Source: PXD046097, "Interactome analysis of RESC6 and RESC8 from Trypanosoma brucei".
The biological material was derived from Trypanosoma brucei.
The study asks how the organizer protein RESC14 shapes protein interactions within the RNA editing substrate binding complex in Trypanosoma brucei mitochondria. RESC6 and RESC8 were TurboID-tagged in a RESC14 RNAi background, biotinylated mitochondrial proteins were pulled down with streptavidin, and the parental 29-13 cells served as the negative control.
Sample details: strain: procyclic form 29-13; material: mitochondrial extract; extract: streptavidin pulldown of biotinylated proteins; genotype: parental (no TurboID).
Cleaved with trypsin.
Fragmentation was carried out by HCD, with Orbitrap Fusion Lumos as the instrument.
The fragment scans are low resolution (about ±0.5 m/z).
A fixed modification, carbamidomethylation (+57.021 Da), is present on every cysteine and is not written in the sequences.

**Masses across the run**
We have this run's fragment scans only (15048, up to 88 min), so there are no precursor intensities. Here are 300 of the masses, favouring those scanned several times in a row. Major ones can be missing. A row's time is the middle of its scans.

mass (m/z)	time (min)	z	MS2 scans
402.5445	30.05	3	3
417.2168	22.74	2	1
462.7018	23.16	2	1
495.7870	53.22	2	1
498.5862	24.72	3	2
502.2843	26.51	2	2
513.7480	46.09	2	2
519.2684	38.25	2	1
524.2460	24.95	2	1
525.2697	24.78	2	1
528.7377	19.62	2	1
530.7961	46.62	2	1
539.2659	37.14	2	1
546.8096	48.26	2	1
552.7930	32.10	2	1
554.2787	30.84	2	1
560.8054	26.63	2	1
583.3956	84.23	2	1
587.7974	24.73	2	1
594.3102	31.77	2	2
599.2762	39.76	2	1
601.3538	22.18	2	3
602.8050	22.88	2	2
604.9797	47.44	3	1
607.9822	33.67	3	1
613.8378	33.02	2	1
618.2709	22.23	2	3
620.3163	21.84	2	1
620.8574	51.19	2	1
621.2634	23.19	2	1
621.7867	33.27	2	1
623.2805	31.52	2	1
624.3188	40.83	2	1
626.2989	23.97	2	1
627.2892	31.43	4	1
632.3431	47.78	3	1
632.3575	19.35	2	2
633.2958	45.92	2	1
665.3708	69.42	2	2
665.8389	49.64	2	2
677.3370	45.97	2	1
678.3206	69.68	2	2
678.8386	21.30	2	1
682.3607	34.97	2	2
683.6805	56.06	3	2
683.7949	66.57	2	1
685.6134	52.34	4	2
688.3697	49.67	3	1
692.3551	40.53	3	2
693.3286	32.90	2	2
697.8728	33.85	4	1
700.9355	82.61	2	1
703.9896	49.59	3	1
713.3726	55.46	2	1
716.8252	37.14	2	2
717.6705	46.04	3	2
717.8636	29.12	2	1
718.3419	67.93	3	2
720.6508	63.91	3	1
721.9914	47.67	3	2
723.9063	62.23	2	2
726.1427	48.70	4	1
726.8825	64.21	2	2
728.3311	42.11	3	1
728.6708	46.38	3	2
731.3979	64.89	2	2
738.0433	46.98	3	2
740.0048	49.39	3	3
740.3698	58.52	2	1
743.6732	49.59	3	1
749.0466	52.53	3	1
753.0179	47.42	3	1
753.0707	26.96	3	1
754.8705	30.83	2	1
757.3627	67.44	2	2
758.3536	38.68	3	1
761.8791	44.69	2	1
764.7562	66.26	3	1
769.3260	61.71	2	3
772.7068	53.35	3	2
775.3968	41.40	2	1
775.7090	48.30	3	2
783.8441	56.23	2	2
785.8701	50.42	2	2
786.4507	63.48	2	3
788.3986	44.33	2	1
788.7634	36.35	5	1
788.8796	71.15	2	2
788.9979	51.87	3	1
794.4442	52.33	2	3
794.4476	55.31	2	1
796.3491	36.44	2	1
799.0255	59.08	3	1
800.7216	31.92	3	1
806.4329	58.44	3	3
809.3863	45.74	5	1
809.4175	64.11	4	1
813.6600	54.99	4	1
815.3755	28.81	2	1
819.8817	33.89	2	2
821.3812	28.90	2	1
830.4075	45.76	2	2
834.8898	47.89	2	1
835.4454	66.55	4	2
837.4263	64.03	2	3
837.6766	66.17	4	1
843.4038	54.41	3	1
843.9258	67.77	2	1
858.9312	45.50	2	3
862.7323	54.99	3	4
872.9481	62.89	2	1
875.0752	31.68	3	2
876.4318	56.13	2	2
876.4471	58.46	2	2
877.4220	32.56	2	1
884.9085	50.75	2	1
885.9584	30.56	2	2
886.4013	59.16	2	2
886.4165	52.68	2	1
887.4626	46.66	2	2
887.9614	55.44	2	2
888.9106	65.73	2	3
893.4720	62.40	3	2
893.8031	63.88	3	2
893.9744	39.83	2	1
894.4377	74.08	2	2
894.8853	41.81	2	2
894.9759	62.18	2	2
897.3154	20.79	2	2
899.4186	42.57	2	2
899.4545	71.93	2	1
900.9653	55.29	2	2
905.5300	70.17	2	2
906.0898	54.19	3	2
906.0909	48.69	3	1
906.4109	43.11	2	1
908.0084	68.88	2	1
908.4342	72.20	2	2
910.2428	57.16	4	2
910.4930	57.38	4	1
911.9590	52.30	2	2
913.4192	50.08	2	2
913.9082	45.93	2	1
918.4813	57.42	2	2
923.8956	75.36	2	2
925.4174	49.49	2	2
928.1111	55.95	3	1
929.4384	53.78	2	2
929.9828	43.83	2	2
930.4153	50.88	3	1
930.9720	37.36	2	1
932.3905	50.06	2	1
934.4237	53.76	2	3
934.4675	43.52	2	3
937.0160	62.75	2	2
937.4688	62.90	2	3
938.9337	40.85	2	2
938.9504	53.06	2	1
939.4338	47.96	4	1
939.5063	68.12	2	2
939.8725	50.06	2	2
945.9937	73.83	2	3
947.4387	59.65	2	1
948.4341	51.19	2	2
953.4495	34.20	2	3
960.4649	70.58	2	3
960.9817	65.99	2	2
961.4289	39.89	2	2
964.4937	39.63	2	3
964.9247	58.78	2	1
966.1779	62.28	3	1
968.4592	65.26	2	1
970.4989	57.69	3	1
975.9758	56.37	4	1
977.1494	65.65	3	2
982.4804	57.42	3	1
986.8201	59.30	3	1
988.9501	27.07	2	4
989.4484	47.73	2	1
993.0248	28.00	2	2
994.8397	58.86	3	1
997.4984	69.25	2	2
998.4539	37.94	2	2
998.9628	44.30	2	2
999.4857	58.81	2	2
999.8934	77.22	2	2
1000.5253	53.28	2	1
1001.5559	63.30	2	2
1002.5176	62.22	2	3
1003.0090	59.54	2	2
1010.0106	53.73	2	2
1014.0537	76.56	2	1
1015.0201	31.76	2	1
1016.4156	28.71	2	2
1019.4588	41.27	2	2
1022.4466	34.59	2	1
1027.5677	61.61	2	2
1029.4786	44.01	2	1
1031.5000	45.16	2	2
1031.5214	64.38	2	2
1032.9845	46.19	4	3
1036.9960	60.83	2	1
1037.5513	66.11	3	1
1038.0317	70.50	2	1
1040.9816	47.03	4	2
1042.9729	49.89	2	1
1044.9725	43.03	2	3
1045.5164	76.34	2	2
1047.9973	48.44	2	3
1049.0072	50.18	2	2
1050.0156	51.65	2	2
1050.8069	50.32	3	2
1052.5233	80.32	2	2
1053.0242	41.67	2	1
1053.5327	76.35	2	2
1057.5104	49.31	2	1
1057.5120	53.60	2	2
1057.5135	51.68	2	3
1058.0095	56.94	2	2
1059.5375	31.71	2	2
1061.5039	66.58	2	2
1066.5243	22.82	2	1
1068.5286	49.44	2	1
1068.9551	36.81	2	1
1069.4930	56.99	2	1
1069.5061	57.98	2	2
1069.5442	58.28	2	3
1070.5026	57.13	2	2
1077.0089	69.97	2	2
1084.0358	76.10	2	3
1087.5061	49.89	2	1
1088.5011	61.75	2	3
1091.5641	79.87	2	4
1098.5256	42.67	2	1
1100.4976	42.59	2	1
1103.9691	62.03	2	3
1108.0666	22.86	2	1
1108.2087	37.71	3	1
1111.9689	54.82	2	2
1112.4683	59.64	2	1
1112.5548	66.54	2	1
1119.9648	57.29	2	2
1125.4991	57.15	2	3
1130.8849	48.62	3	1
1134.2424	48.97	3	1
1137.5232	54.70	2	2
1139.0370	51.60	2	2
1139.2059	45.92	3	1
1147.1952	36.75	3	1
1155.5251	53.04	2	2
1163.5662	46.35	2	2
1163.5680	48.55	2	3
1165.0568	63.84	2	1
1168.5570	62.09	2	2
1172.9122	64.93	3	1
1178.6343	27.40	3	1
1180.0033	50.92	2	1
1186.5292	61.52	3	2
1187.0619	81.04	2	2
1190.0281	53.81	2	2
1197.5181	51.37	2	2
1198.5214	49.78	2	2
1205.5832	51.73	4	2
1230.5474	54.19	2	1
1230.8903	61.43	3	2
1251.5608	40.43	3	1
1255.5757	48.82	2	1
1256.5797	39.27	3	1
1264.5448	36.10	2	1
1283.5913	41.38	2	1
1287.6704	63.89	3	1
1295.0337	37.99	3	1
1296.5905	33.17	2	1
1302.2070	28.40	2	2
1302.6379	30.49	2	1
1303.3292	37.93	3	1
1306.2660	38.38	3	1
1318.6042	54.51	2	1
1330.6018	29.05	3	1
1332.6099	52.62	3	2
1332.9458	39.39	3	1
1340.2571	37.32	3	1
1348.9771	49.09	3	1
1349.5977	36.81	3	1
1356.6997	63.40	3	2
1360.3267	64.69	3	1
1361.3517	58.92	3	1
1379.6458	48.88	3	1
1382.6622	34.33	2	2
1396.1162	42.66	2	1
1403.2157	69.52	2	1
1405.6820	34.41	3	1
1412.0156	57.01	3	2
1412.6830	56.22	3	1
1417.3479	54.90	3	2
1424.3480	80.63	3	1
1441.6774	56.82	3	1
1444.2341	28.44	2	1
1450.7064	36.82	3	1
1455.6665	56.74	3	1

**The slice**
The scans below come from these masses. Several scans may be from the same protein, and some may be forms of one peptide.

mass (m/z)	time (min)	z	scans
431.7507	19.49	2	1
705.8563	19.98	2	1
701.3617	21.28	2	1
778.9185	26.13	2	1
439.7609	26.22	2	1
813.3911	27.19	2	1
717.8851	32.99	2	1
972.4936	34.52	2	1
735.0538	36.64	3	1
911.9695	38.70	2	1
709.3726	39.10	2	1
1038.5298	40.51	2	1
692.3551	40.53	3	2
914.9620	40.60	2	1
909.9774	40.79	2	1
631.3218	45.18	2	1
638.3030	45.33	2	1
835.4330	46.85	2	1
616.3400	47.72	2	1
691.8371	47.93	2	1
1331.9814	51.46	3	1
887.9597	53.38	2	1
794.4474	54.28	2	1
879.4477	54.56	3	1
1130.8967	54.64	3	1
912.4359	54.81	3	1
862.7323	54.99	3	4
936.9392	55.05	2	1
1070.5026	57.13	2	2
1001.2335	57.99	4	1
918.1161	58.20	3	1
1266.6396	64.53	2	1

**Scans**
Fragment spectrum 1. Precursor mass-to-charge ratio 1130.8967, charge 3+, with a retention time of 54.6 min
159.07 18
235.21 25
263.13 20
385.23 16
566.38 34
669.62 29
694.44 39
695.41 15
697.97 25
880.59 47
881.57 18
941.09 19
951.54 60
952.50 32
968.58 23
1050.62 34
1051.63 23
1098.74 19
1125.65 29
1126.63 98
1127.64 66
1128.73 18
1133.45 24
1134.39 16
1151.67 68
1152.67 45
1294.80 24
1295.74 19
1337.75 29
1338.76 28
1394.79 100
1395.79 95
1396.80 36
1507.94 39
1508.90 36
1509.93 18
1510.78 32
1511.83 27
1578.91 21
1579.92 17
Explained peaks: {"imm W": 159.07, "a2": 235.21, "b2": 263.13, "y4": 566.38, "y10++": 669.62, "y5": 694.44, "y5 iso1": 695.41, "y11++": 697.97, "y6": 880.59, "y6 iso1": 881.57, "y17++": 941.09, "y7": 951.54, "y7 iso1": 952.50, "b8": 968.58, "y8": 1050.62, "y8 iso1": 1051.63, "b10": 1126.63, "b10 iso1": 1127.64, "y21++": 1133.45, "y9": 1151.67, "y9 iso1": 1152.67, "b12": 1294.80, "b12 iso1": 1295.74, "y10": 1337.75, "y10 iso1": 1338.76, "y11": 1394.79, "y12": 1507.94, "y12 iso1": 1508.90, "b14": 1510.78, "b14 iso1": 1511.83, "y13": 1578.91, "y13 iso1": 1579.92}
Sequences that fit:
  YVLTGRYDSAPATDGSGTALGWTVAWKNNYR | 99%
Source protein: Streptavidin (P22629, Streptomyces avidinii), a common contaminant

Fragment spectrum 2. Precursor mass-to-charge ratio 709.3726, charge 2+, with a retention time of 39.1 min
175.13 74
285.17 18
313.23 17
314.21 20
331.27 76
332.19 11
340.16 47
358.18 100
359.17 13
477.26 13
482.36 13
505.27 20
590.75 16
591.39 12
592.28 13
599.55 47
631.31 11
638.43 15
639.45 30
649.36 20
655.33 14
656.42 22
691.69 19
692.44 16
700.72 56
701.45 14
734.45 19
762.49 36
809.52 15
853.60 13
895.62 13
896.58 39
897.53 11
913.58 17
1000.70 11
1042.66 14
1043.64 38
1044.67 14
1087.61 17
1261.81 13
Explained peaks: {"y1": 175.13, "y2-H2O": 313.23, "y2-NH3": 314.21, "y2": 331.27, "b3-H2O": 340.16, "b3": 358.18, "b3 iso1": 359.17, "a4": 477.26, "b4": 505.27, "b5": 592.28, "y10++": 599.55, "b6-H2O": 631.31, "y5-H2O": 638.43, "y5-NH3": 639.45, "b6": 649.36, "y5": 656.42, "precursor-H2O++": 700.72, "a7": 734.45, "b7": 762.49, "y7-NH3": 809.52, "y8-H2O": 895.62, "y8-NH3": 896.58, "y8-NH3 iso1": 897.53, "y8": 913.58, "y9-H2O": 1042.66, "y9-NH3": 1043.64, "y9-NH3 iso1": 1044.67, "b10": 1087.61}
Sequences that fit:
  GYHFSGIPLDRR | 99%
Source protein: Acetyl-CoA carboxylase, putative (Tb08.10K10.720, Q57YR7)

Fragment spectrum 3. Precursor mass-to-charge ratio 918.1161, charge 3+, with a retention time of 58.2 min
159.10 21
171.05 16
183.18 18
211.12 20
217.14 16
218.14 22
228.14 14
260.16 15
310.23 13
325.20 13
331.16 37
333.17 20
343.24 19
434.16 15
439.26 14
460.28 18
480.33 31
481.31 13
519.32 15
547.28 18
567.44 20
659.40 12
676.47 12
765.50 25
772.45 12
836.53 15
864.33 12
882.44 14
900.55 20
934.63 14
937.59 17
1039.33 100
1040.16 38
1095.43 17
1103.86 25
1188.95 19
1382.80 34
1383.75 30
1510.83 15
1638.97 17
Explained peaks: {"b2": 217.14, "y2": 260.16, "b4": 434.16, "y4": 480.33, "y4 iso1": 481.31, "a5": 519.32, "b5": 547.28, "b6": 676.47, "y7": 765.50, "y8": 836.53, "y9": 937.59, "y20++": 1039.33, "y21++": 1103.86, "y23++": 1188.95, "y13": 1382.80, "y13 iso1": 1383.75, "y14": 1510.83, "y16": 1638.97}
Sequences that fit:
  TDCGLEPLVEGAKGEQMTAGLDGYIK | 99%
Source protein: Fructose-bisphosphate aldolase, glycosomal (ALD, P07752)

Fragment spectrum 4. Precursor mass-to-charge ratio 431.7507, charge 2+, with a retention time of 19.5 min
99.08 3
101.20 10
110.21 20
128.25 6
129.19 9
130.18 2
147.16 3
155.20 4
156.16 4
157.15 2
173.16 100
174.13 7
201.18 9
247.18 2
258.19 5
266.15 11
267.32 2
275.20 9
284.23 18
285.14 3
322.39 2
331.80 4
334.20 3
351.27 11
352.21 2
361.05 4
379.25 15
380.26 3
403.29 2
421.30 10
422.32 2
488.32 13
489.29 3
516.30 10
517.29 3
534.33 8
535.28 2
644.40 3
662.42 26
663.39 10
Explained peaks: {"imm H": 110.21, "y1-H2O": 129.19, "y1": 147.16, "a2": 173.16, "b2": 201.18, "b3": 258.19, "y2-H2O": 266.15, "y2": 284.23, "y6++": 331.80, "y3-H2O": 403.29, "y3": 421.30, "y3 iso1": 422.32, "y4-H2O": 516.30, "y4": 534.33, "y4 iso1": 535.28, "y6-H2O": 644.40, "y6": 662.42, "y6 iso1": 663.39}
Sequences that fit:
  TVGALHHK | 99%
Source protein: Acetyl-CoA carboxylase, putative (Tb08.10K10.720, Q57YR7)

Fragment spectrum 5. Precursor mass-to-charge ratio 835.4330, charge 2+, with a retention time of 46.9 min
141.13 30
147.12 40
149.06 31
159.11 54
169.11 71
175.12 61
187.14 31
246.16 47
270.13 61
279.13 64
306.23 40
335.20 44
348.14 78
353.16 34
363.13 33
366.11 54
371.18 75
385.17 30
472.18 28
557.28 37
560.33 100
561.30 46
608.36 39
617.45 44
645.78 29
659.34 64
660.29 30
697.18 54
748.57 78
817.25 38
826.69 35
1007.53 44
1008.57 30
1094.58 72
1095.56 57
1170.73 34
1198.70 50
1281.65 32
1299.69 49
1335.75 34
Explained peaks: {"y1 or a2": 147.12, "b2": 175.12, "y3": 335.20, "b4-H2O": 353.16, "b4": 371.18, "y4 or b5": 472.18, "y13++": 748.57, "precursor-H2O++": 826.69, "y10": 1198.70, "y11": 1299.69, "b12": 1335.75}
Sequences that fit:
  SSPVTTMRPQLHGMK | 99%
Source protein: Acetyl-CoA carboxylase, putative (Tb08.10K10.720, Q57YR7)

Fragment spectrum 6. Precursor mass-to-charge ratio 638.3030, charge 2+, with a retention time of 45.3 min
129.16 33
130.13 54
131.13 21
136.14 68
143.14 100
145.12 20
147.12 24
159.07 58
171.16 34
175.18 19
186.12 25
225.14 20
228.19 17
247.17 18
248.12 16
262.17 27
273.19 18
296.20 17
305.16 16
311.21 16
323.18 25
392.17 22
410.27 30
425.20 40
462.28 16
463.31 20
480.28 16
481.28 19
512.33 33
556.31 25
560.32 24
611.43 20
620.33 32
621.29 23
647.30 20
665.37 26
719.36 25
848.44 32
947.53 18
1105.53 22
Explained peaks: {"y1-H2O": 129.16, "y1-NH3": 130.13, "imm Y": 136.14, "a2": 143.14, "y1": 147.12, "b2": 171.16, "b3": 228.19, "y2": 262.17, "b4-H2O": 311.21, "b5-H2O": 410.27, "y3": 425.20, "y4": 556.31, "y5": 719.36, "y6": 848.44, "y7": 947.53, "y9": 1105.53}
Sequences that fit:
  GLGTVEYMYDK | 99%
Source protein: Acetyl-CoA carboxylase, putative (Tb08.10K10.720, Q57YR7)

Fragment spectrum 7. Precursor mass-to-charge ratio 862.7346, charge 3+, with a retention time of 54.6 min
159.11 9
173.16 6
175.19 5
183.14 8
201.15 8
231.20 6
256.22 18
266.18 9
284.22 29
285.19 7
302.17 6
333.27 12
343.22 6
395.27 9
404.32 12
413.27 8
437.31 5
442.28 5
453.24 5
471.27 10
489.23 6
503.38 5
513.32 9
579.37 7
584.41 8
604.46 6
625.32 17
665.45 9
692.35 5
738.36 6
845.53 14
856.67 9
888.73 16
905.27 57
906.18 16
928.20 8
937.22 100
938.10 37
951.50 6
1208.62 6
Explained peaks: {"imm W": 159.11, "a2": 173.16, "y1": 175.19, "b2-H2O": 183.14, "b2": 201.15, "b3-H2O": 284.22, "b3": 302.17, "b4-H2O": 413.27, "y4": 579.37, "y16+++": 625.32, "precursor-H2O+++": 856.67, "y15++": 888.73, "y16++": 937.22, "y7": 951.50, "y10": 1208.62}
Sequences that fit:
  EATEPWPPELLDAADKEDQM(ox)ER | 90%
Source protein: Acetyl-CoA carboxylase, putative (Tb08.10K10.720, Q57YR7)

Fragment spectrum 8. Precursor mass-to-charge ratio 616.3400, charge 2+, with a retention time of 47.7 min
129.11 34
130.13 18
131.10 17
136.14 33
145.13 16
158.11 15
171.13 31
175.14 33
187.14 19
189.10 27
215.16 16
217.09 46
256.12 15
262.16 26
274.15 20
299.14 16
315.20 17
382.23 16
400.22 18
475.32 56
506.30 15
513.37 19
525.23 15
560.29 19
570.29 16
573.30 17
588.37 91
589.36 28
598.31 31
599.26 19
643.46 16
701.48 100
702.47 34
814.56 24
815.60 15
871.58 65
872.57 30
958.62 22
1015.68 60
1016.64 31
Explained peaks: {"y1-NH3": 158.11, "y1": 175.14, "a2": 189.10, "b2": 217.09, "b3-H2O": 256.12, "y2": 262.16, "b3": 274.15, "b5-H2O": 400.22, "y4": 475.32, "b6-H2O": 513.37, "y5-H2O": 570.29, "y5": 588.37, "y5 iso1": 589.36, "y6": 701.48, "y6 iso1": 702.47, "y7": 814.56, "y7 iso1": 815.60, "y8": 871.58, "y8 iso1": 872.57, "y9": 958.62, "y10": 1015.68, "y10 iso1": 1016.64}
Sequences that fit:
  TDGSGLLINVSR | 99%
Source protein: Orotidine 5'-phosphate decarboxylase (Tb05.6E7.750, Q57U85)

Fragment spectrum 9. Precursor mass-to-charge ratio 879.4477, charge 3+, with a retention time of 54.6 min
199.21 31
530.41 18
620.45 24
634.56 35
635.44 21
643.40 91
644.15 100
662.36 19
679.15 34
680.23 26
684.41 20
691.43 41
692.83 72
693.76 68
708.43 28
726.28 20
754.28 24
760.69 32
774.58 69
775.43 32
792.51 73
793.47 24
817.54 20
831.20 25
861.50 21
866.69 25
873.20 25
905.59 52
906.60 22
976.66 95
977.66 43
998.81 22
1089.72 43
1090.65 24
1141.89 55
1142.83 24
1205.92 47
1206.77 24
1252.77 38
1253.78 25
Explained peaks: {"a2": 199.21, "y5": 620.45, "b11-H2O++": 634.56, "b11++": 643.40, "y6": 691.43, "b12++": 692.83, "b13++": 774.58, "y7": 792.51, "y7 iso1": 793.47, "b14++": 831.20, "b15++": 866.69, "y15++": 873.20, "y8": 905.59, "y8 iso1": 906.60, "y9": 976.66, "y9 iso1": 977.66, "y17++": 998.81, "y10": 1089.72, "y10 iso1": 1090.65, "y20++": 1141.89, "y21++": 1205.92, "y11": 1252.77, "y11 iso1": 1253.78}
Sequences that fit:
  ILQSAQHNQQDVYIALTAACTLR + a sodium ion in place of a proton (+21.982 Da) (site open) | 90%
Source protein: Acetyl-CoA carboxylase, putative (Tb08.10K10.720, Q57YR7)

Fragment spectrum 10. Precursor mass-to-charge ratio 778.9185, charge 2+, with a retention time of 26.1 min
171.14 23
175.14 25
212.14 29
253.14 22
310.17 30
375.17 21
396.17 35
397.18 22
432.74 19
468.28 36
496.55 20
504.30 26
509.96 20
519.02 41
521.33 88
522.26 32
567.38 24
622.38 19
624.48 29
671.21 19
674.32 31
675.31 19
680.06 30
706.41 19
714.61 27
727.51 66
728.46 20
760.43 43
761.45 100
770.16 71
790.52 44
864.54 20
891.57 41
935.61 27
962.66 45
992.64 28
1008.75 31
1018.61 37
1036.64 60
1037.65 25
Explained peaks: {"a2": 171.14, "y1": 175.14, "b9++": 432.74, "a6": 567.38, "y12++": 680.06, "precursor-H2O++": 770.16, "y6": 790.52, "b9": 864.54, "y7": 891.57, "y8": 962.66}
Sequences that fit:
  VVGSDHATPNYKLR | 90%
Source protein: Acetyl-CoA carboxylase, putative (Tb08.10K10.720, Q57YR7)

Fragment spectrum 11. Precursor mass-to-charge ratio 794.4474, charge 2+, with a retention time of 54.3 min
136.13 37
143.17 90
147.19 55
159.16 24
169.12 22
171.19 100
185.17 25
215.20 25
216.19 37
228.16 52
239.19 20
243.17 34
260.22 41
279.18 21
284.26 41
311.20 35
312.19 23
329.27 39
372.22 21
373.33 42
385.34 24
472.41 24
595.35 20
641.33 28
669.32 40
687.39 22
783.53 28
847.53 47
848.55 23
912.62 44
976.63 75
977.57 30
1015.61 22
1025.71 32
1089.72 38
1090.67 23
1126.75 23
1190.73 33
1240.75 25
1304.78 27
Explained peaks: {"a2": 143.17, "y1": 147.19, "b2": 171.19, "y2": 260.22, "b3": 284.26, "y3": 373.33, "y4": 472.41, "b6-NH3": 595.35, "y7": 847.53, "y7 iso1": 848.55, "y8": 976.63, "y8 iso1": 977.57, "y9": 1089.72, "y9 iso1": 1090.67, "y10": 1190.73, "y11": 1304.78}
Sequences that fit:
  AVLNTLENNM(ox)VLLK | 99%
Source protein: Acetyl-CoA carboxylase, putative (Tb08.10K10.720, Q57YR7)

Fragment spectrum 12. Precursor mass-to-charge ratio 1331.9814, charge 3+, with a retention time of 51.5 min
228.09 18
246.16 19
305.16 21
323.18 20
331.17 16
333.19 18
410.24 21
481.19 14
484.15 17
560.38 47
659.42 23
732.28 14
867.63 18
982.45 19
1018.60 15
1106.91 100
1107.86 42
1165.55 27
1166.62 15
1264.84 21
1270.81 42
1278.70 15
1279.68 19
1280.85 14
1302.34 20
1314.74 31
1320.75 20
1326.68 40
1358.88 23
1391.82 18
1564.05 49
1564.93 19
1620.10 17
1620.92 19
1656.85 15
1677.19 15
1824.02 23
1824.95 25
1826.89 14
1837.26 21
Explained peaks: {"b3-H2O": 305.16, "b3": 323.18, "y2": 333.19, "b4": 410.24, "b5": 481.19, "b17++": 867.63, "y11": 1165.55, "y11 iso1": 1166.62, "y12": 1278.70, "b24++": 1302.34, "b12": 1320.75, "b25++": 1358.88, "y13": 1391.82}
Sequences that fit:
  NAHSATTW(ox)SGQYVGGAEARINTQWLLTSGTTEANAWK | 30%
  NAHSATTWSGQYVGGAEARINTQW(ox)LLTSGTTEANAWK | 5%
Source protein: Streptavidin (P22629, Streptomyces avidinii), a common contaminant, if the peptide is right

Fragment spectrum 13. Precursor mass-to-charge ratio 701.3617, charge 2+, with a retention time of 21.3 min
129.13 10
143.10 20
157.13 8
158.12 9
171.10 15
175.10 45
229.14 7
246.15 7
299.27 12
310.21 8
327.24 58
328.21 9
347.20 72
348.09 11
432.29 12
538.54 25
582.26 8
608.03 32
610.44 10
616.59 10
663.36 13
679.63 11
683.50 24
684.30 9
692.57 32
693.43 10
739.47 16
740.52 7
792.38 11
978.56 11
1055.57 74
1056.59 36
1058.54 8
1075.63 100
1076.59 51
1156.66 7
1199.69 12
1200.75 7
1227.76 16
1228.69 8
Explained peaks: {"a2": 143.10, "y1-H2O": 157.13, "y1-NH3": 158.12, "b2": 171.10, "y1": 175.10, "y2-NH3": 229.14, "y2": 246.15, "a3": 299.27, "b3-NH3": 310.21, "b3": 327.24, "y3": 347.20, "y10++": 538.54, "b6": 610.44, "y11++": 616.59, "y6": 663.36, "precursor-H2O++": 692.57, "b7": 739.47, "b7 iso1": 740.52, "y7": 792.38, "y9": 978.56, "b10": 1055.57, "b10 iso1": 1056.59, "y10-NH3": 1058.54, "y10": 1075.63, "y10 iso1": 1076.59, "b11": 1156.66, "a12": 1199.69, "b12": 1227.76, "b12 iso1": 1228.69}
Sequences that fit:
  AVRPSVENSDTAR | 99%
Source protein: Uncharacterized protein (Tb03.5L5.570, Q580T8)

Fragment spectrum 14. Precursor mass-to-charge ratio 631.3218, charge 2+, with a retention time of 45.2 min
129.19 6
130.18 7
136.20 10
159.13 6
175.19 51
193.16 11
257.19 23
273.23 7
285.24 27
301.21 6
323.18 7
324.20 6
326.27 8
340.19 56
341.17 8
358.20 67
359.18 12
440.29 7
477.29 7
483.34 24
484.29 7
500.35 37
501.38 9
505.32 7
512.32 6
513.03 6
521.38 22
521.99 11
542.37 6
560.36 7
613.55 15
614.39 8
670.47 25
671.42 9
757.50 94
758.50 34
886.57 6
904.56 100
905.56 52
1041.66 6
Compared with scan 2, the neutral mass is about 156.10 Da lighter. Recurring here: that scan's b3, b4 and y1. Moved by the same mass, divided by the ion's charge: that scan's y5 to 500.35 (y4 here), y8 to 757.50 (y7 here), y10++ to 521.38 (y9++ here).
Explained peaks: {"imm Y": 136.20, "y1": 175.19, "a2": 193.16, "y2-NH3": 273.23, "b3-H2O": 340.19, "b3": 358.20, "b3 iso1": 359.18, "a4": 477.29, "y4-NH3": 483.34, "y4-NH3 iso1": 484.29, "y4": 500.35, "y4 iso1": 501.38, "b4": 505.32, "y9-H2O++": 512.32, "y9++": 521.38, "y5": 613.55, "y5 iso1": 614.39, "y6": 670.47, "y6 iso1": 671.42, "y7": 757.50, "y7 iso1": 758.50, "y8-H2O": 886.57, "y8": 904.56, "y8 iso1": 905.56, "y9": 1041.66}
Sequences that fit:
  GYHFSGIPLDR | 99%
Source protein: Acetyl-CoA carboxylase, putative (Tb08.10K10.720, Q57YR7)

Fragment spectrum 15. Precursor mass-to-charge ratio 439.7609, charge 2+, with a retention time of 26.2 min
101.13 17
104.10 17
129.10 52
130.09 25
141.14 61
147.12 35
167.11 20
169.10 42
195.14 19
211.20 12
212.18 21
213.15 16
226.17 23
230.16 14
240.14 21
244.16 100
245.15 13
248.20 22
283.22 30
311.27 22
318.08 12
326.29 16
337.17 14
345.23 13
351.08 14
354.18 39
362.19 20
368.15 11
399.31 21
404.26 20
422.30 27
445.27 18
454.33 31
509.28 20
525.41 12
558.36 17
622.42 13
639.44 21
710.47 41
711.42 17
Explained peaks: {"y1-H2O": 129.10, "a2": 141.14, "y1": 147.12, "b2": 169.10, "a3": 212.18, "y2-H2O": 226.17, "b3": 240.14, "y2": 244.16, "b4-NH3": 337.17, "b4": 354.18, "y8++": 404.26, "y4": 454.33, "y5": 525.41, "y6": 639.44, "y7": 710.47, "y7 iso1": 711.42}
Sequences that fit:
  APANAPLPK | 99%
Source protein: Mitochondrial carrier protein, putative (Tb10.389.0690, Q388W2)

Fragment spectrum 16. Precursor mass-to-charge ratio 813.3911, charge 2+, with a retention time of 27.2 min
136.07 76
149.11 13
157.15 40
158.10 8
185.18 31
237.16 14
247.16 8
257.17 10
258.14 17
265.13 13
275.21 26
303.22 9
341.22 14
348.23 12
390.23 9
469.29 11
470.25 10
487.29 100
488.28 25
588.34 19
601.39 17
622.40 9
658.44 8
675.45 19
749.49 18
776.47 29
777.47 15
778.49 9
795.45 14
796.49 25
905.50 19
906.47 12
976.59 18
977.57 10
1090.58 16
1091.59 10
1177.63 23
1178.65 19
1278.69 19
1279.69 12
Explained peaks: {"imm Y": 136.07, "a2": 157.15, "b2": 185.18, "y2-H2O": 257.17, "y2-NH3": 258.14, "y2": 275.21, "b3": 348.23, "y3": 390.23, "y4-H2O": 469.29, "y4": 487.29, "y4 iso1": 488.28, "y5": 588.34, "a6": 622.40, "y6-NH3": 658.44, "y6": 675.45, "y7": 776.47, "y7 iso1": 777.47, "y8": 905.50, "y8 iso1": 906.47, "y9": 976.59, "y9 iso1": 977.57, "y10": 1090.58, "y10 iso1": 1091.59, "y11": 1177.63, "y11 iso1": 1178.65, "y12": 1278.69, "y12 iso1": 1279.69}
Sequences that fit:
  ALYTSNAETSTPDQK | 99%
Source protein: Uncharacterized protein (Tb03.5L5.570, Q580T8)

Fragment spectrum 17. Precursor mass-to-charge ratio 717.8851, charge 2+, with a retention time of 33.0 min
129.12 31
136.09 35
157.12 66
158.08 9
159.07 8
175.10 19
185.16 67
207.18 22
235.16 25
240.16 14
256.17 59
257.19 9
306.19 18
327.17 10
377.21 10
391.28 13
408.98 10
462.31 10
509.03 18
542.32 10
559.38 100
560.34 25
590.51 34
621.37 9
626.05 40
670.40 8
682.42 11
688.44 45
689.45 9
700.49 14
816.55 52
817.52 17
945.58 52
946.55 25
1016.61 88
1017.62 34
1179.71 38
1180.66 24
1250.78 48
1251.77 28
Explained peaks: {"imm Y": 136.09, "a2": 157.12, "y1": 175.10, "b2": 185.16, "b3": 256.17, "a4": 391.28, "y7++": 408.98, "y4": 462.31, "y9++": 509.03, "y5-NH3": 542.32, "y5": 559.38, "y5 iso1": 560.34, "y10++": 590.51, "y11++": 626.05, "y6-H2O": 670.40, "y12++": 682.42, "y6": 688.44, "y6 iso1": 689.45, "y7": 816.55, "y7 iso1": 817.52, "y8": 945.58, "y8 iso1": 946.55, "y9": 1016.61, "y9 iso1": 1017.62, "y10": 1179.71, "y10 iso1": 1180.66, "y11": 1250.78, "y11 iso1": 1251.77}
Sequences that fit:
  AIAYAEKEPSSLR | 99%
Source protein: Acetyl-CoA carboxylase, putative (Tb08.10K10.720, Q57YR7)

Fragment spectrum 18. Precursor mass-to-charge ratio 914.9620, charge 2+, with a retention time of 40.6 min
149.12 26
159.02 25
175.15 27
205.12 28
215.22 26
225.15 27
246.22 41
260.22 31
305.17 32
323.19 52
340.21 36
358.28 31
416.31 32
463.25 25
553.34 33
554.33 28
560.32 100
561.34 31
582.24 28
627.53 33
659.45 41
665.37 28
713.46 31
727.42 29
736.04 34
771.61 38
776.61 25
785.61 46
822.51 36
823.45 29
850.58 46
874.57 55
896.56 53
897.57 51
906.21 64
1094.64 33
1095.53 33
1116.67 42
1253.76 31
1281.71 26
Explained peaks: {"a2": 215.22, "b2-H2O": 225.15, "y2": 260.22, "b3-H2O": 340.21, "b3": 358.28, "y4": 416.31, "y5": 553.34, "y11++": 627.53, "b6": 713.46, "b13++": 736.04, "b14-H2O++": 776.61, "b14++": 785.61, "y15++": 850.58, "y8": 874.57, "precursor-H2O++": 906.21, "y10": 1116.67, "y11": 1253.76}
Sequences that fit:
  EIDFAHNQPSHHGVIK | 99%
Source protein: Acetyl-CoA carboxylase, putative (Tb08.10K10.720, Q57YR7)

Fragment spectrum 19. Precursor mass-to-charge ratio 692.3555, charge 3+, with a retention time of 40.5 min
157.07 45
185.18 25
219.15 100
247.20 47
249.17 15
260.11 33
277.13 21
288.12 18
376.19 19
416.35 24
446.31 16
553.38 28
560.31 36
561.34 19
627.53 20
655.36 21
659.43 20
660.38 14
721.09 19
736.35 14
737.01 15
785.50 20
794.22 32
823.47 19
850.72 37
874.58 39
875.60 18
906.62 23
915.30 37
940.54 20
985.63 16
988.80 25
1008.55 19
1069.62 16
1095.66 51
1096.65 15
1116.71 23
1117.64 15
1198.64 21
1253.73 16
Relative to scan 18, this peptide measures about 246.14 Da heavier. Shared peaks include that scan's y2, y4, y5, y8, y10, y11, y11++ and y15++.
Explained peaks: {"a2": 219.15, "b2": 247.20, "y2": 260.11, "y5++": 277.13, "b3": 376.19, "y4": 416.35, "y5": 553.38, "y11++": 627.53, "y17+++": 659.43, "y13++": 736.35, "y14++": 794.22, "y15++": 850.72, "y8": 874.58, "y8 iso1": 875.60, "y16++": 915.30, "y17++": 988.80, "y10": 1116.71, "y10 iso1": 1117.64, "y11": 1253.73}
Sequences that fit:
  VFEIDFAHNQPSHHGVIK | 99%
Source protein: Acetyl-CoA carboxylase, putative (Tb08.10K10.720, Q57YR7)

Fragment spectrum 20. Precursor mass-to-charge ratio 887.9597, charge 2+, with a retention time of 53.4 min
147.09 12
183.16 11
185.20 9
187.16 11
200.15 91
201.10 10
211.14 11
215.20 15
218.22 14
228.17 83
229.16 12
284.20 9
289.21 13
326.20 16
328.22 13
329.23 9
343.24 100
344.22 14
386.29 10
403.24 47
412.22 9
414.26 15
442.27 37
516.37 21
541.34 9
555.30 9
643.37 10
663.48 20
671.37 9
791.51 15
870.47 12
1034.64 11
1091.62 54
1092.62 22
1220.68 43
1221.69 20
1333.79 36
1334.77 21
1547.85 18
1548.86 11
Explained peaks: nothing assigned
Sequences that fit: no peptide assigned

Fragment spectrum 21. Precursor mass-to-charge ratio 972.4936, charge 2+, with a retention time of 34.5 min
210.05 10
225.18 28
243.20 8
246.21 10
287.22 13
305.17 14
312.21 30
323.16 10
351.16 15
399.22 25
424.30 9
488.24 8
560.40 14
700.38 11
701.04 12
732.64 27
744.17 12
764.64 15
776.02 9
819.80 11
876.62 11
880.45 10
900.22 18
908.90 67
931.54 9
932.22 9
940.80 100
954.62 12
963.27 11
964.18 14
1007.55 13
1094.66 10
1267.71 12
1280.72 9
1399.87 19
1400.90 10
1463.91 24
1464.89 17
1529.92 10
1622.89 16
Explained peaks: {"b2-H2O": 225.18, "b2": 243.20, "b3-H2O": 312.21, "y3": 351.16, "b4-H2O": 399.22, "y4": 488.24, "y13++": 764.64, "precursor-H2O++": 963.27, "a15": 1622.89}
Sequences that fit:
  (ac)-SLSSPVTTM(ox)RPQLHGM(ox)K | 90%
Source protein: Acetyl-CoA carboxylase, putative (Tb08.10K10.720, Q57YR7)

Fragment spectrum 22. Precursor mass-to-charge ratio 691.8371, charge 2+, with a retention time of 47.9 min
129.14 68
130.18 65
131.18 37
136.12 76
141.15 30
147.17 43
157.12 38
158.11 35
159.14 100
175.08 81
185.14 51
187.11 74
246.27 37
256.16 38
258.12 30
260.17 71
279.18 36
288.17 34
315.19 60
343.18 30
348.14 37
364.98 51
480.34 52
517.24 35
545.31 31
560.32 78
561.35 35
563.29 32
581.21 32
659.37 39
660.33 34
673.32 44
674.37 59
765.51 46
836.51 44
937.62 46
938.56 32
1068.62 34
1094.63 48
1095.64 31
Compared with scan 3, this peptide measures about 1369.67 Da lighter. The peaks in common include scan 3's y2, y4, y7, y8 and y9.
Explained peaks: {"y1-H2O": 129.14, "imm Y": 136.12, "y1": 147.17, "a2": 159.14, "b2": 187.11, "y2": 260.17, "b3": 315.19, "y4": 480.34, "y7": 765.51, "y8": 836.51, "y9": 937.62, "y9 iso1": 938.56, "y10": 1068.62}
Sequences that fit:
  GEQMTAGLDGYIK | 99%
Source protein: Fructose-bisphosphate aldolase, glycosomal (ALD, P07752)

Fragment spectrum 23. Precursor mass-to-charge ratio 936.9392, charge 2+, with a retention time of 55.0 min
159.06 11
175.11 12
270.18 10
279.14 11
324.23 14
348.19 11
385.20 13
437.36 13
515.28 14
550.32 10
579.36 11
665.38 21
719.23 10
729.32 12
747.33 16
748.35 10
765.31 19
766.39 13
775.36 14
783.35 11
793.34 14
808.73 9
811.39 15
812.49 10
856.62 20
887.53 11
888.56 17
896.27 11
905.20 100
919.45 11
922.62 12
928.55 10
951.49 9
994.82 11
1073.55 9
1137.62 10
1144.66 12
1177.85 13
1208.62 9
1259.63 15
Compared with scan 7, this peptide measures about 713.32 Da lighter. The peaks in common include that scan's y1, y4, y7, y10 and y15++.
Explained peaks: {"y1": 175.11, "b3": 324.23, "b4": 437.36, "b5": 550.32, "y4": 579.36, "b6": 665.38, "y13++": 775.36, "y15++": 888.56, "b9": 922.62, "y7": 951.49, "y9": 1137.62, "y10": 1208.62}
Sequences that fit:
  PPELLDAADKEDQM(ox)ER | 99%
Source protein: Acetyl-CoA carboxylase, putative (Tb08.10K10.720, Q57YR7)

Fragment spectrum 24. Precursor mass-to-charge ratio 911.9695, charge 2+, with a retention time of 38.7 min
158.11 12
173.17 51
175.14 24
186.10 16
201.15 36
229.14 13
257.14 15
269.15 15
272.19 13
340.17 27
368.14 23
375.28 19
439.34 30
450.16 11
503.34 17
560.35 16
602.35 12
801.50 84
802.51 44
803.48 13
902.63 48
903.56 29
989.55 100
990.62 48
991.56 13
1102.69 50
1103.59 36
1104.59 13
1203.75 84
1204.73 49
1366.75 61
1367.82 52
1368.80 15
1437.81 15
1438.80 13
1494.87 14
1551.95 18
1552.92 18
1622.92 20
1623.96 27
Explained peaks: {"y1-NH3": 158.11, "a2": 173.17, "y1": 175.14, "b2": 201.15, "y2-NH3": 257.14, "b3": 272.19, "b5-H2O": 368.14, "y3": 375.28, "b6-H2O": 439.34, "b7-H2O": 602.35, "y7": 801.50, "y7 iso1": 802.51, "y8": 902.63, "y9": 989.55, "y9 iso1": 990.62, "y10": 1102.69, "y10 iso1": 1103.59, "y11": 1203.75, "y11 iso1": 1204.73, "y12": 1366.75, "y12 iso1": 1367.82, "y13": 1437.81, "y13 iso1": 1438.80, "y14": 1494.87, "y15": 1551.95, "y15 iso1": 1552.92, "y16": 1622.92}
Sequences that fit:
  TVAGGAYTLSTPNNTTVR | 99%
Source protein: 60S ribosomal protein L37a, putative (Tb10.100.0110, Q38AW9)

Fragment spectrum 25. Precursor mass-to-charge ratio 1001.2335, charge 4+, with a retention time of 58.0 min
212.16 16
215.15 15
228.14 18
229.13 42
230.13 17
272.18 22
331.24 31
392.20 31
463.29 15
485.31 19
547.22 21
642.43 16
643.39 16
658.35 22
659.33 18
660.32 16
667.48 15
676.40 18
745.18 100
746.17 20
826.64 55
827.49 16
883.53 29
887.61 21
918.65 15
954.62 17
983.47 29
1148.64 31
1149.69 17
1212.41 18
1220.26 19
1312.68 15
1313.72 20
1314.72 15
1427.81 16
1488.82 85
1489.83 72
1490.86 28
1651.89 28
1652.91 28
Explained peaks: {"b2-NH3": 212.16, "b2": 229.13, "y2": 272.18, "b3": 392.20, "b4": 463.29, "b6-H2O": 658.35, "y6": 667.48, "b6": 676.40, "y14++": 745.18, "y15++": 826.64, "y8": 883.53, "y17++": 918.65, "y9": 954.62, "y11": 1148.64, "y11 iso1": 1149.69, "y22++": 1220.26, "b25++": 1427.81, "y14": 1488.82, "y14 iso1": 1489.83, "y15": 1651.89, "y15 iso1": 1652.91}
Sequences that fit:
  NNYANVDIIM(ox)QTAVQNSCNAIYPGWGHASENPALPR | 90%
Source protein: Acetyl-CoA carboxylase, putative (Tb08.10K10.720, Q57YR7)

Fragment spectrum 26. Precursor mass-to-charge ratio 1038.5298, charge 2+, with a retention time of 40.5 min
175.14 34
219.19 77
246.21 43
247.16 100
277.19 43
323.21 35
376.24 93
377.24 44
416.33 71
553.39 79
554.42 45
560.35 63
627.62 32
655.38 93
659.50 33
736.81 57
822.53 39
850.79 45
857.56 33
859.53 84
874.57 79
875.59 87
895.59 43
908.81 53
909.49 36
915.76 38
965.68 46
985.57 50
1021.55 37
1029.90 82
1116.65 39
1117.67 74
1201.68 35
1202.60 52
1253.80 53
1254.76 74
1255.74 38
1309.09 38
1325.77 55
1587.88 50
Explained peaks: {"a2": 219.19, "b2": 247.16, "b3": 376.24, "y4": 416.33, "y5": 553.39, "b7": 822.53, "b15++": 859.53, "y8": 874.57, "y16++": 915.76, "b17++": 965.68, "precursor-H2O++": 1029.90, "y10": 1117.67, "b10": 1202.60, "y11": 1254.76, "y11 iso1": 1255.74, "y12": 1325.77, "y14": 1587.88}
Sequences that fit:
  VFEIDFAHN(deam)QPSHHGVIK | 45%
  VFEIDFAHNQ(deam)PSHHGVIK | 40%
Source protein: Acetyl-CoA carboxylase, putative (Tb08.10K10.720, Q57YR7)

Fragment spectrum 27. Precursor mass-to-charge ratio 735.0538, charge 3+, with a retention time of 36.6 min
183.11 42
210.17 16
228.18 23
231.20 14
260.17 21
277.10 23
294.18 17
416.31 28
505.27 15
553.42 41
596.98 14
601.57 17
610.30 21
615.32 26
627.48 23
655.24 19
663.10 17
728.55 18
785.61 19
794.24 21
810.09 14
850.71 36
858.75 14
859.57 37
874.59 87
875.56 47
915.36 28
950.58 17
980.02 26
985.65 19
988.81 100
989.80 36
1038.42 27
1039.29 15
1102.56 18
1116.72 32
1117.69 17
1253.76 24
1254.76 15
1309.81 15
Compared with scan 19, this peptide measures about 128.09 Da heavier. Recurring here: scan 19's y8, y10, y11, y11++, y14++, y15++, y16++ and y17++.
Explained peaks: {"b2-H2O": 210.17, "b2": 228.18, "y2": 260.17, "y4": 416.31, "b13+++": 505.27, "y5": 553.42, "b15+++": 596.98, "b10++": 601.57, "y11++": 627.48, "y12++": 663.10, "y14++": 794.24, "y15++": 850.71, "y8": 874.59, "y8 iso1": 875.56, "y16++": 915.36, "b8": 950.58, "y17++": 988.81, "y18++": 1038.42, "y10": 1116.72, "y10 iso1": 1117.69, "y11": 1253.76, "y11 iso1": 1254.76}
Sequences that fit:
  KVFEIDFAHNQPSHHGVIK | 99%
Source protein: Acetyl-CoA carboxylase, putative (Tb08.10K10.720, Q57YR7)

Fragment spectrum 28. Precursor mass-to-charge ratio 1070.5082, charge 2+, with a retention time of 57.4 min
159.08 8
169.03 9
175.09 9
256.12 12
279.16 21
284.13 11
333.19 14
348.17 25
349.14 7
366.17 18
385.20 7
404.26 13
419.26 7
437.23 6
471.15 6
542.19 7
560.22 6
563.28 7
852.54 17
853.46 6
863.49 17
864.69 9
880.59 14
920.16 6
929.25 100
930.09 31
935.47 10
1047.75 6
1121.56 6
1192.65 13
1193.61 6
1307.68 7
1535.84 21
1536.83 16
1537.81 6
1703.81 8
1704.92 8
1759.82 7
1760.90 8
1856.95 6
Explained peaks: {"imm W": 159.08, "y1": 175.09, "a2": 256.12, "b2": 284.13, "y4": 563.28, "y15++": 880.59, "y16-H2O++": 920.16, "y16++": 929.25, "y7": 935.47, "y9": 1121.56, "y10": 1192.65, "y10 iso1": 1193.61, "y11": 1307.68, "y15": 1759.82, "y15 iso1": 1760.90, "y16": 1856.95}
Sequences that fit:
  PWPPELLDAADKEDQMER | 99%
Source protein: Acetyl-CoA carboxylase, putative (Tb08.10K10.720, Q57YR7)

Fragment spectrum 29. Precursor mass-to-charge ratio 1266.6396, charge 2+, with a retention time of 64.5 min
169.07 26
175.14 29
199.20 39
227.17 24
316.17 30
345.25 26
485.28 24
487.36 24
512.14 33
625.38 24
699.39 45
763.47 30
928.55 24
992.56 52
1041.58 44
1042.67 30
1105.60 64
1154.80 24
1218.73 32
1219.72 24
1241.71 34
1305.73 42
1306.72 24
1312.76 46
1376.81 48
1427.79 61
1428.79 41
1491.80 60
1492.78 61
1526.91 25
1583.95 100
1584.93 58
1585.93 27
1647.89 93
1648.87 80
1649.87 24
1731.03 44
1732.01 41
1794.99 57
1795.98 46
Explained peaks: {"y1": 175.14, "a2": 199.20, "b2": 227.17, "y3": 345.25, "b4": 485.28, "y5": 487.36, "y7": 763.47, "y9": 992.56, "b10": 1041.58, "b10 iso1": 1042.67, "y10": 1105.60, "y11": 1218.73, "y11 iso1": 1219.72, "y12": 1305.73, "y12 iso1": 1306.72, "y13": 1376.81, "b14": 1427.79, "b14 iso1": 1428.79, "y14": 1491.80, "y14 iso1": 1492.78, "y16": 1647.89, "y16 iso1": 1648.87, "y17": 1794.99, "y17 iso1": 1795.98}
Sequences that fit:
  IIEEGPVFGVDASIINDM(ox)EAAAVR | 99%
Source protein: Acetyl-CoA carboxylase, putative (Tb08.10K10.720, Q57YR7)

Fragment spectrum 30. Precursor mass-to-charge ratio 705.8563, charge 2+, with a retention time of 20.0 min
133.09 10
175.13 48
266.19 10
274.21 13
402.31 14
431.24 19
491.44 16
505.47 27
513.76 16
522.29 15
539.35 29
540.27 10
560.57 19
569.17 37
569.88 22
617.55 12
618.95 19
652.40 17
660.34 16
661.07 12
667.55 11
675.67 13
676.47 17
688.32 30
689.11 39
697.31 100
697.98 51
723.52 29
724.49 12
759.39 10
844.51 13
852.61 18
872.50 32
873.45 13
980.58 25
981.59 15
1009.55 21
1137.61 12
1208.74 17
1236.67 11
Explained peaks: {"a1": 133.09, "y1": 175.13, "y2": 274.21, "y3": 402.31, "b3": 431.24, "b8++": 505.47, "y4-NH3": 522.29, "y4": 539.35, "y4 iso1": 540.27, "y9++ or b9++": 569.17, "b10++": 618.95, "y5": 652.40, "a5": 660.34, "b5": 688.32, "precursor-H2O++": 697.31, "y6": 723.52, "y6 iso1": 724.49, "b6": 759.39, "a7": 844.51, "y7": 852.61, "b7": 872.50, "b7 iso1": 873.45, "y8": 980.58, "y8 iso1": 981.59, "b8": 1009.55, "b9": 1137.61, "b10": 1236.67}
Sequences that fit:
  CNRQEAIHQVR | 99%
Source protein: Acetyl-CoA carboxylase, putative (Tb08.10K10.720, Q57YR7)

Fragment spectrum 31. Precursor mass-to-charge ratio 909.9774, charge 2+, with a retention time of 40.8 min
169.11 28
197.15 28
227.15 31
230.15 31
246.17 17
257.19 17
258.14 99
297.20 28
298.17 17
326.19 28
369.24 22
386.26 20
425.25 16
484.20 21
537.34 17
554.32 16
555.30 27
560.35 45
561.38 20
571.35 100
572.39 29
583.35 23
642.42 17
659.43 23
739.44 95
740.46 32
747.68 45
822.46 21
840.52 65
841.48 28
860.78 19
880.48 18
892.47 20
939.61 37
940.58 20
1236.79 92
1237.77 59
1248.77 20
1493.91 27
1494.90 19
Explained peaks: nothing assigned
Sequences that fit: unidentified

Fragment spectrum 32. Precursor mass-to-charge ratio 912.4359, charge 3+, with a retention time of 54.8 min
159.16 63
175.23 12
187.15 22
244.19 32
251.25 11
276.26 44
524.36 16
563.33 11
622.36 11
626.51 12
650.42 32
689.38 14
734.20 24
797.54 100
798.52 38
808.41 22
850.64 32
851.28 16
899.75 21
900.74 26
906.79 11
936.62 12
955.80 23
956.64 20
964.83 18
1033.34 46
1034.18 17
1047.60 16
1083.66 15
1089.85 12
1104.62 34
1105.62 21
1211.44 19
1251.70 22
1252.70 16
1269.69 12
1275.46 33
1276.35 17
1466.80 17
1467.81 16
Explained peaks: {"a2": 159.16, "y1": 175.23, "b2": 187.15, "b3": 244.19, "y2": 276.26, "y9++": 524.36, "y5": 563.33, "y11++ or b13-H2O++": 626.51, "y6": 650.42, "y18+++": 689.38, "y13++ or b15-H2O++": 734.20, "y7": 797.54, "y7 iso1": 798.52, "b9": 808.41, "y24+++": 850.64, "y16++": 900.74, "precursor-H2O+++": 906.79, "b10": 936.62, "y17++": 964.83, "y18++": 1033.34, "y9": 1047.60, "b11": 1083.66, "y19++": 1089.85, "y10": 1104.62, "y10 iso1": 1105.62, "y22++": 1211.44, "y11": 1251.70, "y11 iso1": 1252.70, "b13": 1269.69, "y24++": 1275.46, "y13": 1466.80, "y13 iso1": 1467.81}
Sequences that fit:
  SVGAGGEIHQFADSQFGHIFSSAETR | 99%
Source protein: Acetyl-CoA carboxylase, putative (Tb08.10K10.720, Q57YR7)

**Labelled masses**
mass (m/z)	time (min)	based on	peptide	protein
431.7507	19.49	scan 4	TVGALHHK	Tb08.10K10.720
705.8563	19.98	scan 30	CNRQEAIHQVR	Tb08.10K10.720
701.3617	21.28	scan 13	AVRPSVENSDTAR	Tb03.5L5.570
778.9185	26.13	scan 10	VVGSDHATPNYKLR	Tb08.10K10.720
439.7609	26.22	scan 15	APANAPLPK	Mitochondrial carrier protein, putative (Q388W2)
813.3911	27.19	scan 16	ALYTSNAETSTPDQK	Tb03.5L5.570
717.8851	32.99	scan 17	AIAYAEKEPSSLR	Tb08.10K10.720
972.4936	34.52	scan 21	(ac)-SLSSPVTTM(ox)RPQLHGM(ox)K	Tb08.10K10.720
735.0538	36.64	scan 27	KVFEIDFAHNQPSHHGVIK	Tb08.10K10.720
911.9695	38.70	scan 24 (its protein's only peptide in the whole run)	TVAGGAYTLSTPNNTTVR	60S ribosomal protein L37a, putative (Q38AW9) (rests on one peptide)
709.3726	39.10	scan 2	GYHFSGIPLDRR	Tb08.10K10.720
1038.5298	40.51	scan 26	VFEIDFAHN(deam)QPSHHGVIK (site uncertain)	Tb08.10K10.720
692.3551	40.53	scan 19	VFEIDFAHNQPSHHGVIK	Tb08.10K10.720
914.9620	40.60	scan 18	EIDFAHNQPSHHGVIK	Tb08.10K10.720
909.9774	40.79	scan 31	unknown	-
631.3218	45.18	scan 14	GYHFSGIPLDR	Tb08.10K10.720
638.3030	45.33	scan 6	GLGTVEYMYDK	Tb08.10K10.720
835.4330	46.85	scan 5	SSPVTTMRPQLHGMK	Tb08.10K10.720
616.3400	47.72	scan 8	TDGSGLLINVSR	Tb05.6E7.750
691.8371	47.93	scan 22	GEQMTAGLDGYIK	ALD
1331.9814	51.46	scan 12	NAHSATTW(ox)SGQYVGGAEARINTQWLLTSGTTEANAWK (only a guess)	Streptavidin (P22629) of Streptomyces avidinii, a contaminant, if the peptide is right
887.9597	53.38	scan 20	unknown	-
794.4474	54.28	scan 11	AVLNTLENNM(ox)VLLK	Tb08.10K10.720
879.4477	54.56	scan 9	ILQSAQHNQQDVYIALTAACTLR and a sodium ion in place of a proton (+21.982 Da), position not fixed by the fragments	Tb08.10K10.720
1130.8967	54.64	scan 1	YVLTGRYDSAPATDGSGTALGWTVAWKNNYR	Streptavidin (P22629) of Streptomyces avidinii, a contaminant
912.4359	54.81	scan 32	SVGAGGEIHQFADSQFGHIFSSAETR	Tb08.10K10.720
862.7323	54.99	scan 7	EATEPWPPELLDAADKEDQM(ox)ER	Tb08.10K10.720
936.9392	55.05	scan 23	PPELLDAADKEDQM(ox)ER	Tb08.10K10.720
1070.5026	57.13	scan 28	PWPPELLDAADKEDQMER	Tb08.10K10.720
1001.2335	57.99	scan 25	NNYANVDIIM(ox)QTAVQNSCNAIYPGWGHASENPALPR	Tb08.10K10.720
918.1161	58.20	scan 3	TDCGLEPLVEGAKGEQMTAGLDGYIK	ALD
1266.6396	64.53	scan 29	IIEEGPVFGVDASIINDM(ox)EAAAVR	Tb08.10K10.720

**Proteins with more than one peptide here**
- Scans 2, 4, 5, 6, 7, 9, 10, 11, 14, 17, 18, 19, 21, 23, 25, 26, 27, 28, 29, 30 and 32: 20 peptides of Acetyl-CoA carboxylase, putative (Tb08.10K10.720, Q57YR7). These scans cover residues 2-18, 97-132, 294-317, 326-336, 449-474, 528-550, 634-646, 706-713, 742-763, 783-794, 824-837, 857-867 and 875-907 of its 2181 residues.
- Scans 3 and 22: 2 peptides of Fructose-bisphosphate aldolase, glycosomal (ALD, P07752). These scans cover residues 118-143 of its 372 residues.
- Scans 13 and 16: 2 peptides of Uncharacterized protein (Tb03.5L5.570, Q580T8). These scans cover residues 105-132 of its 313 residues.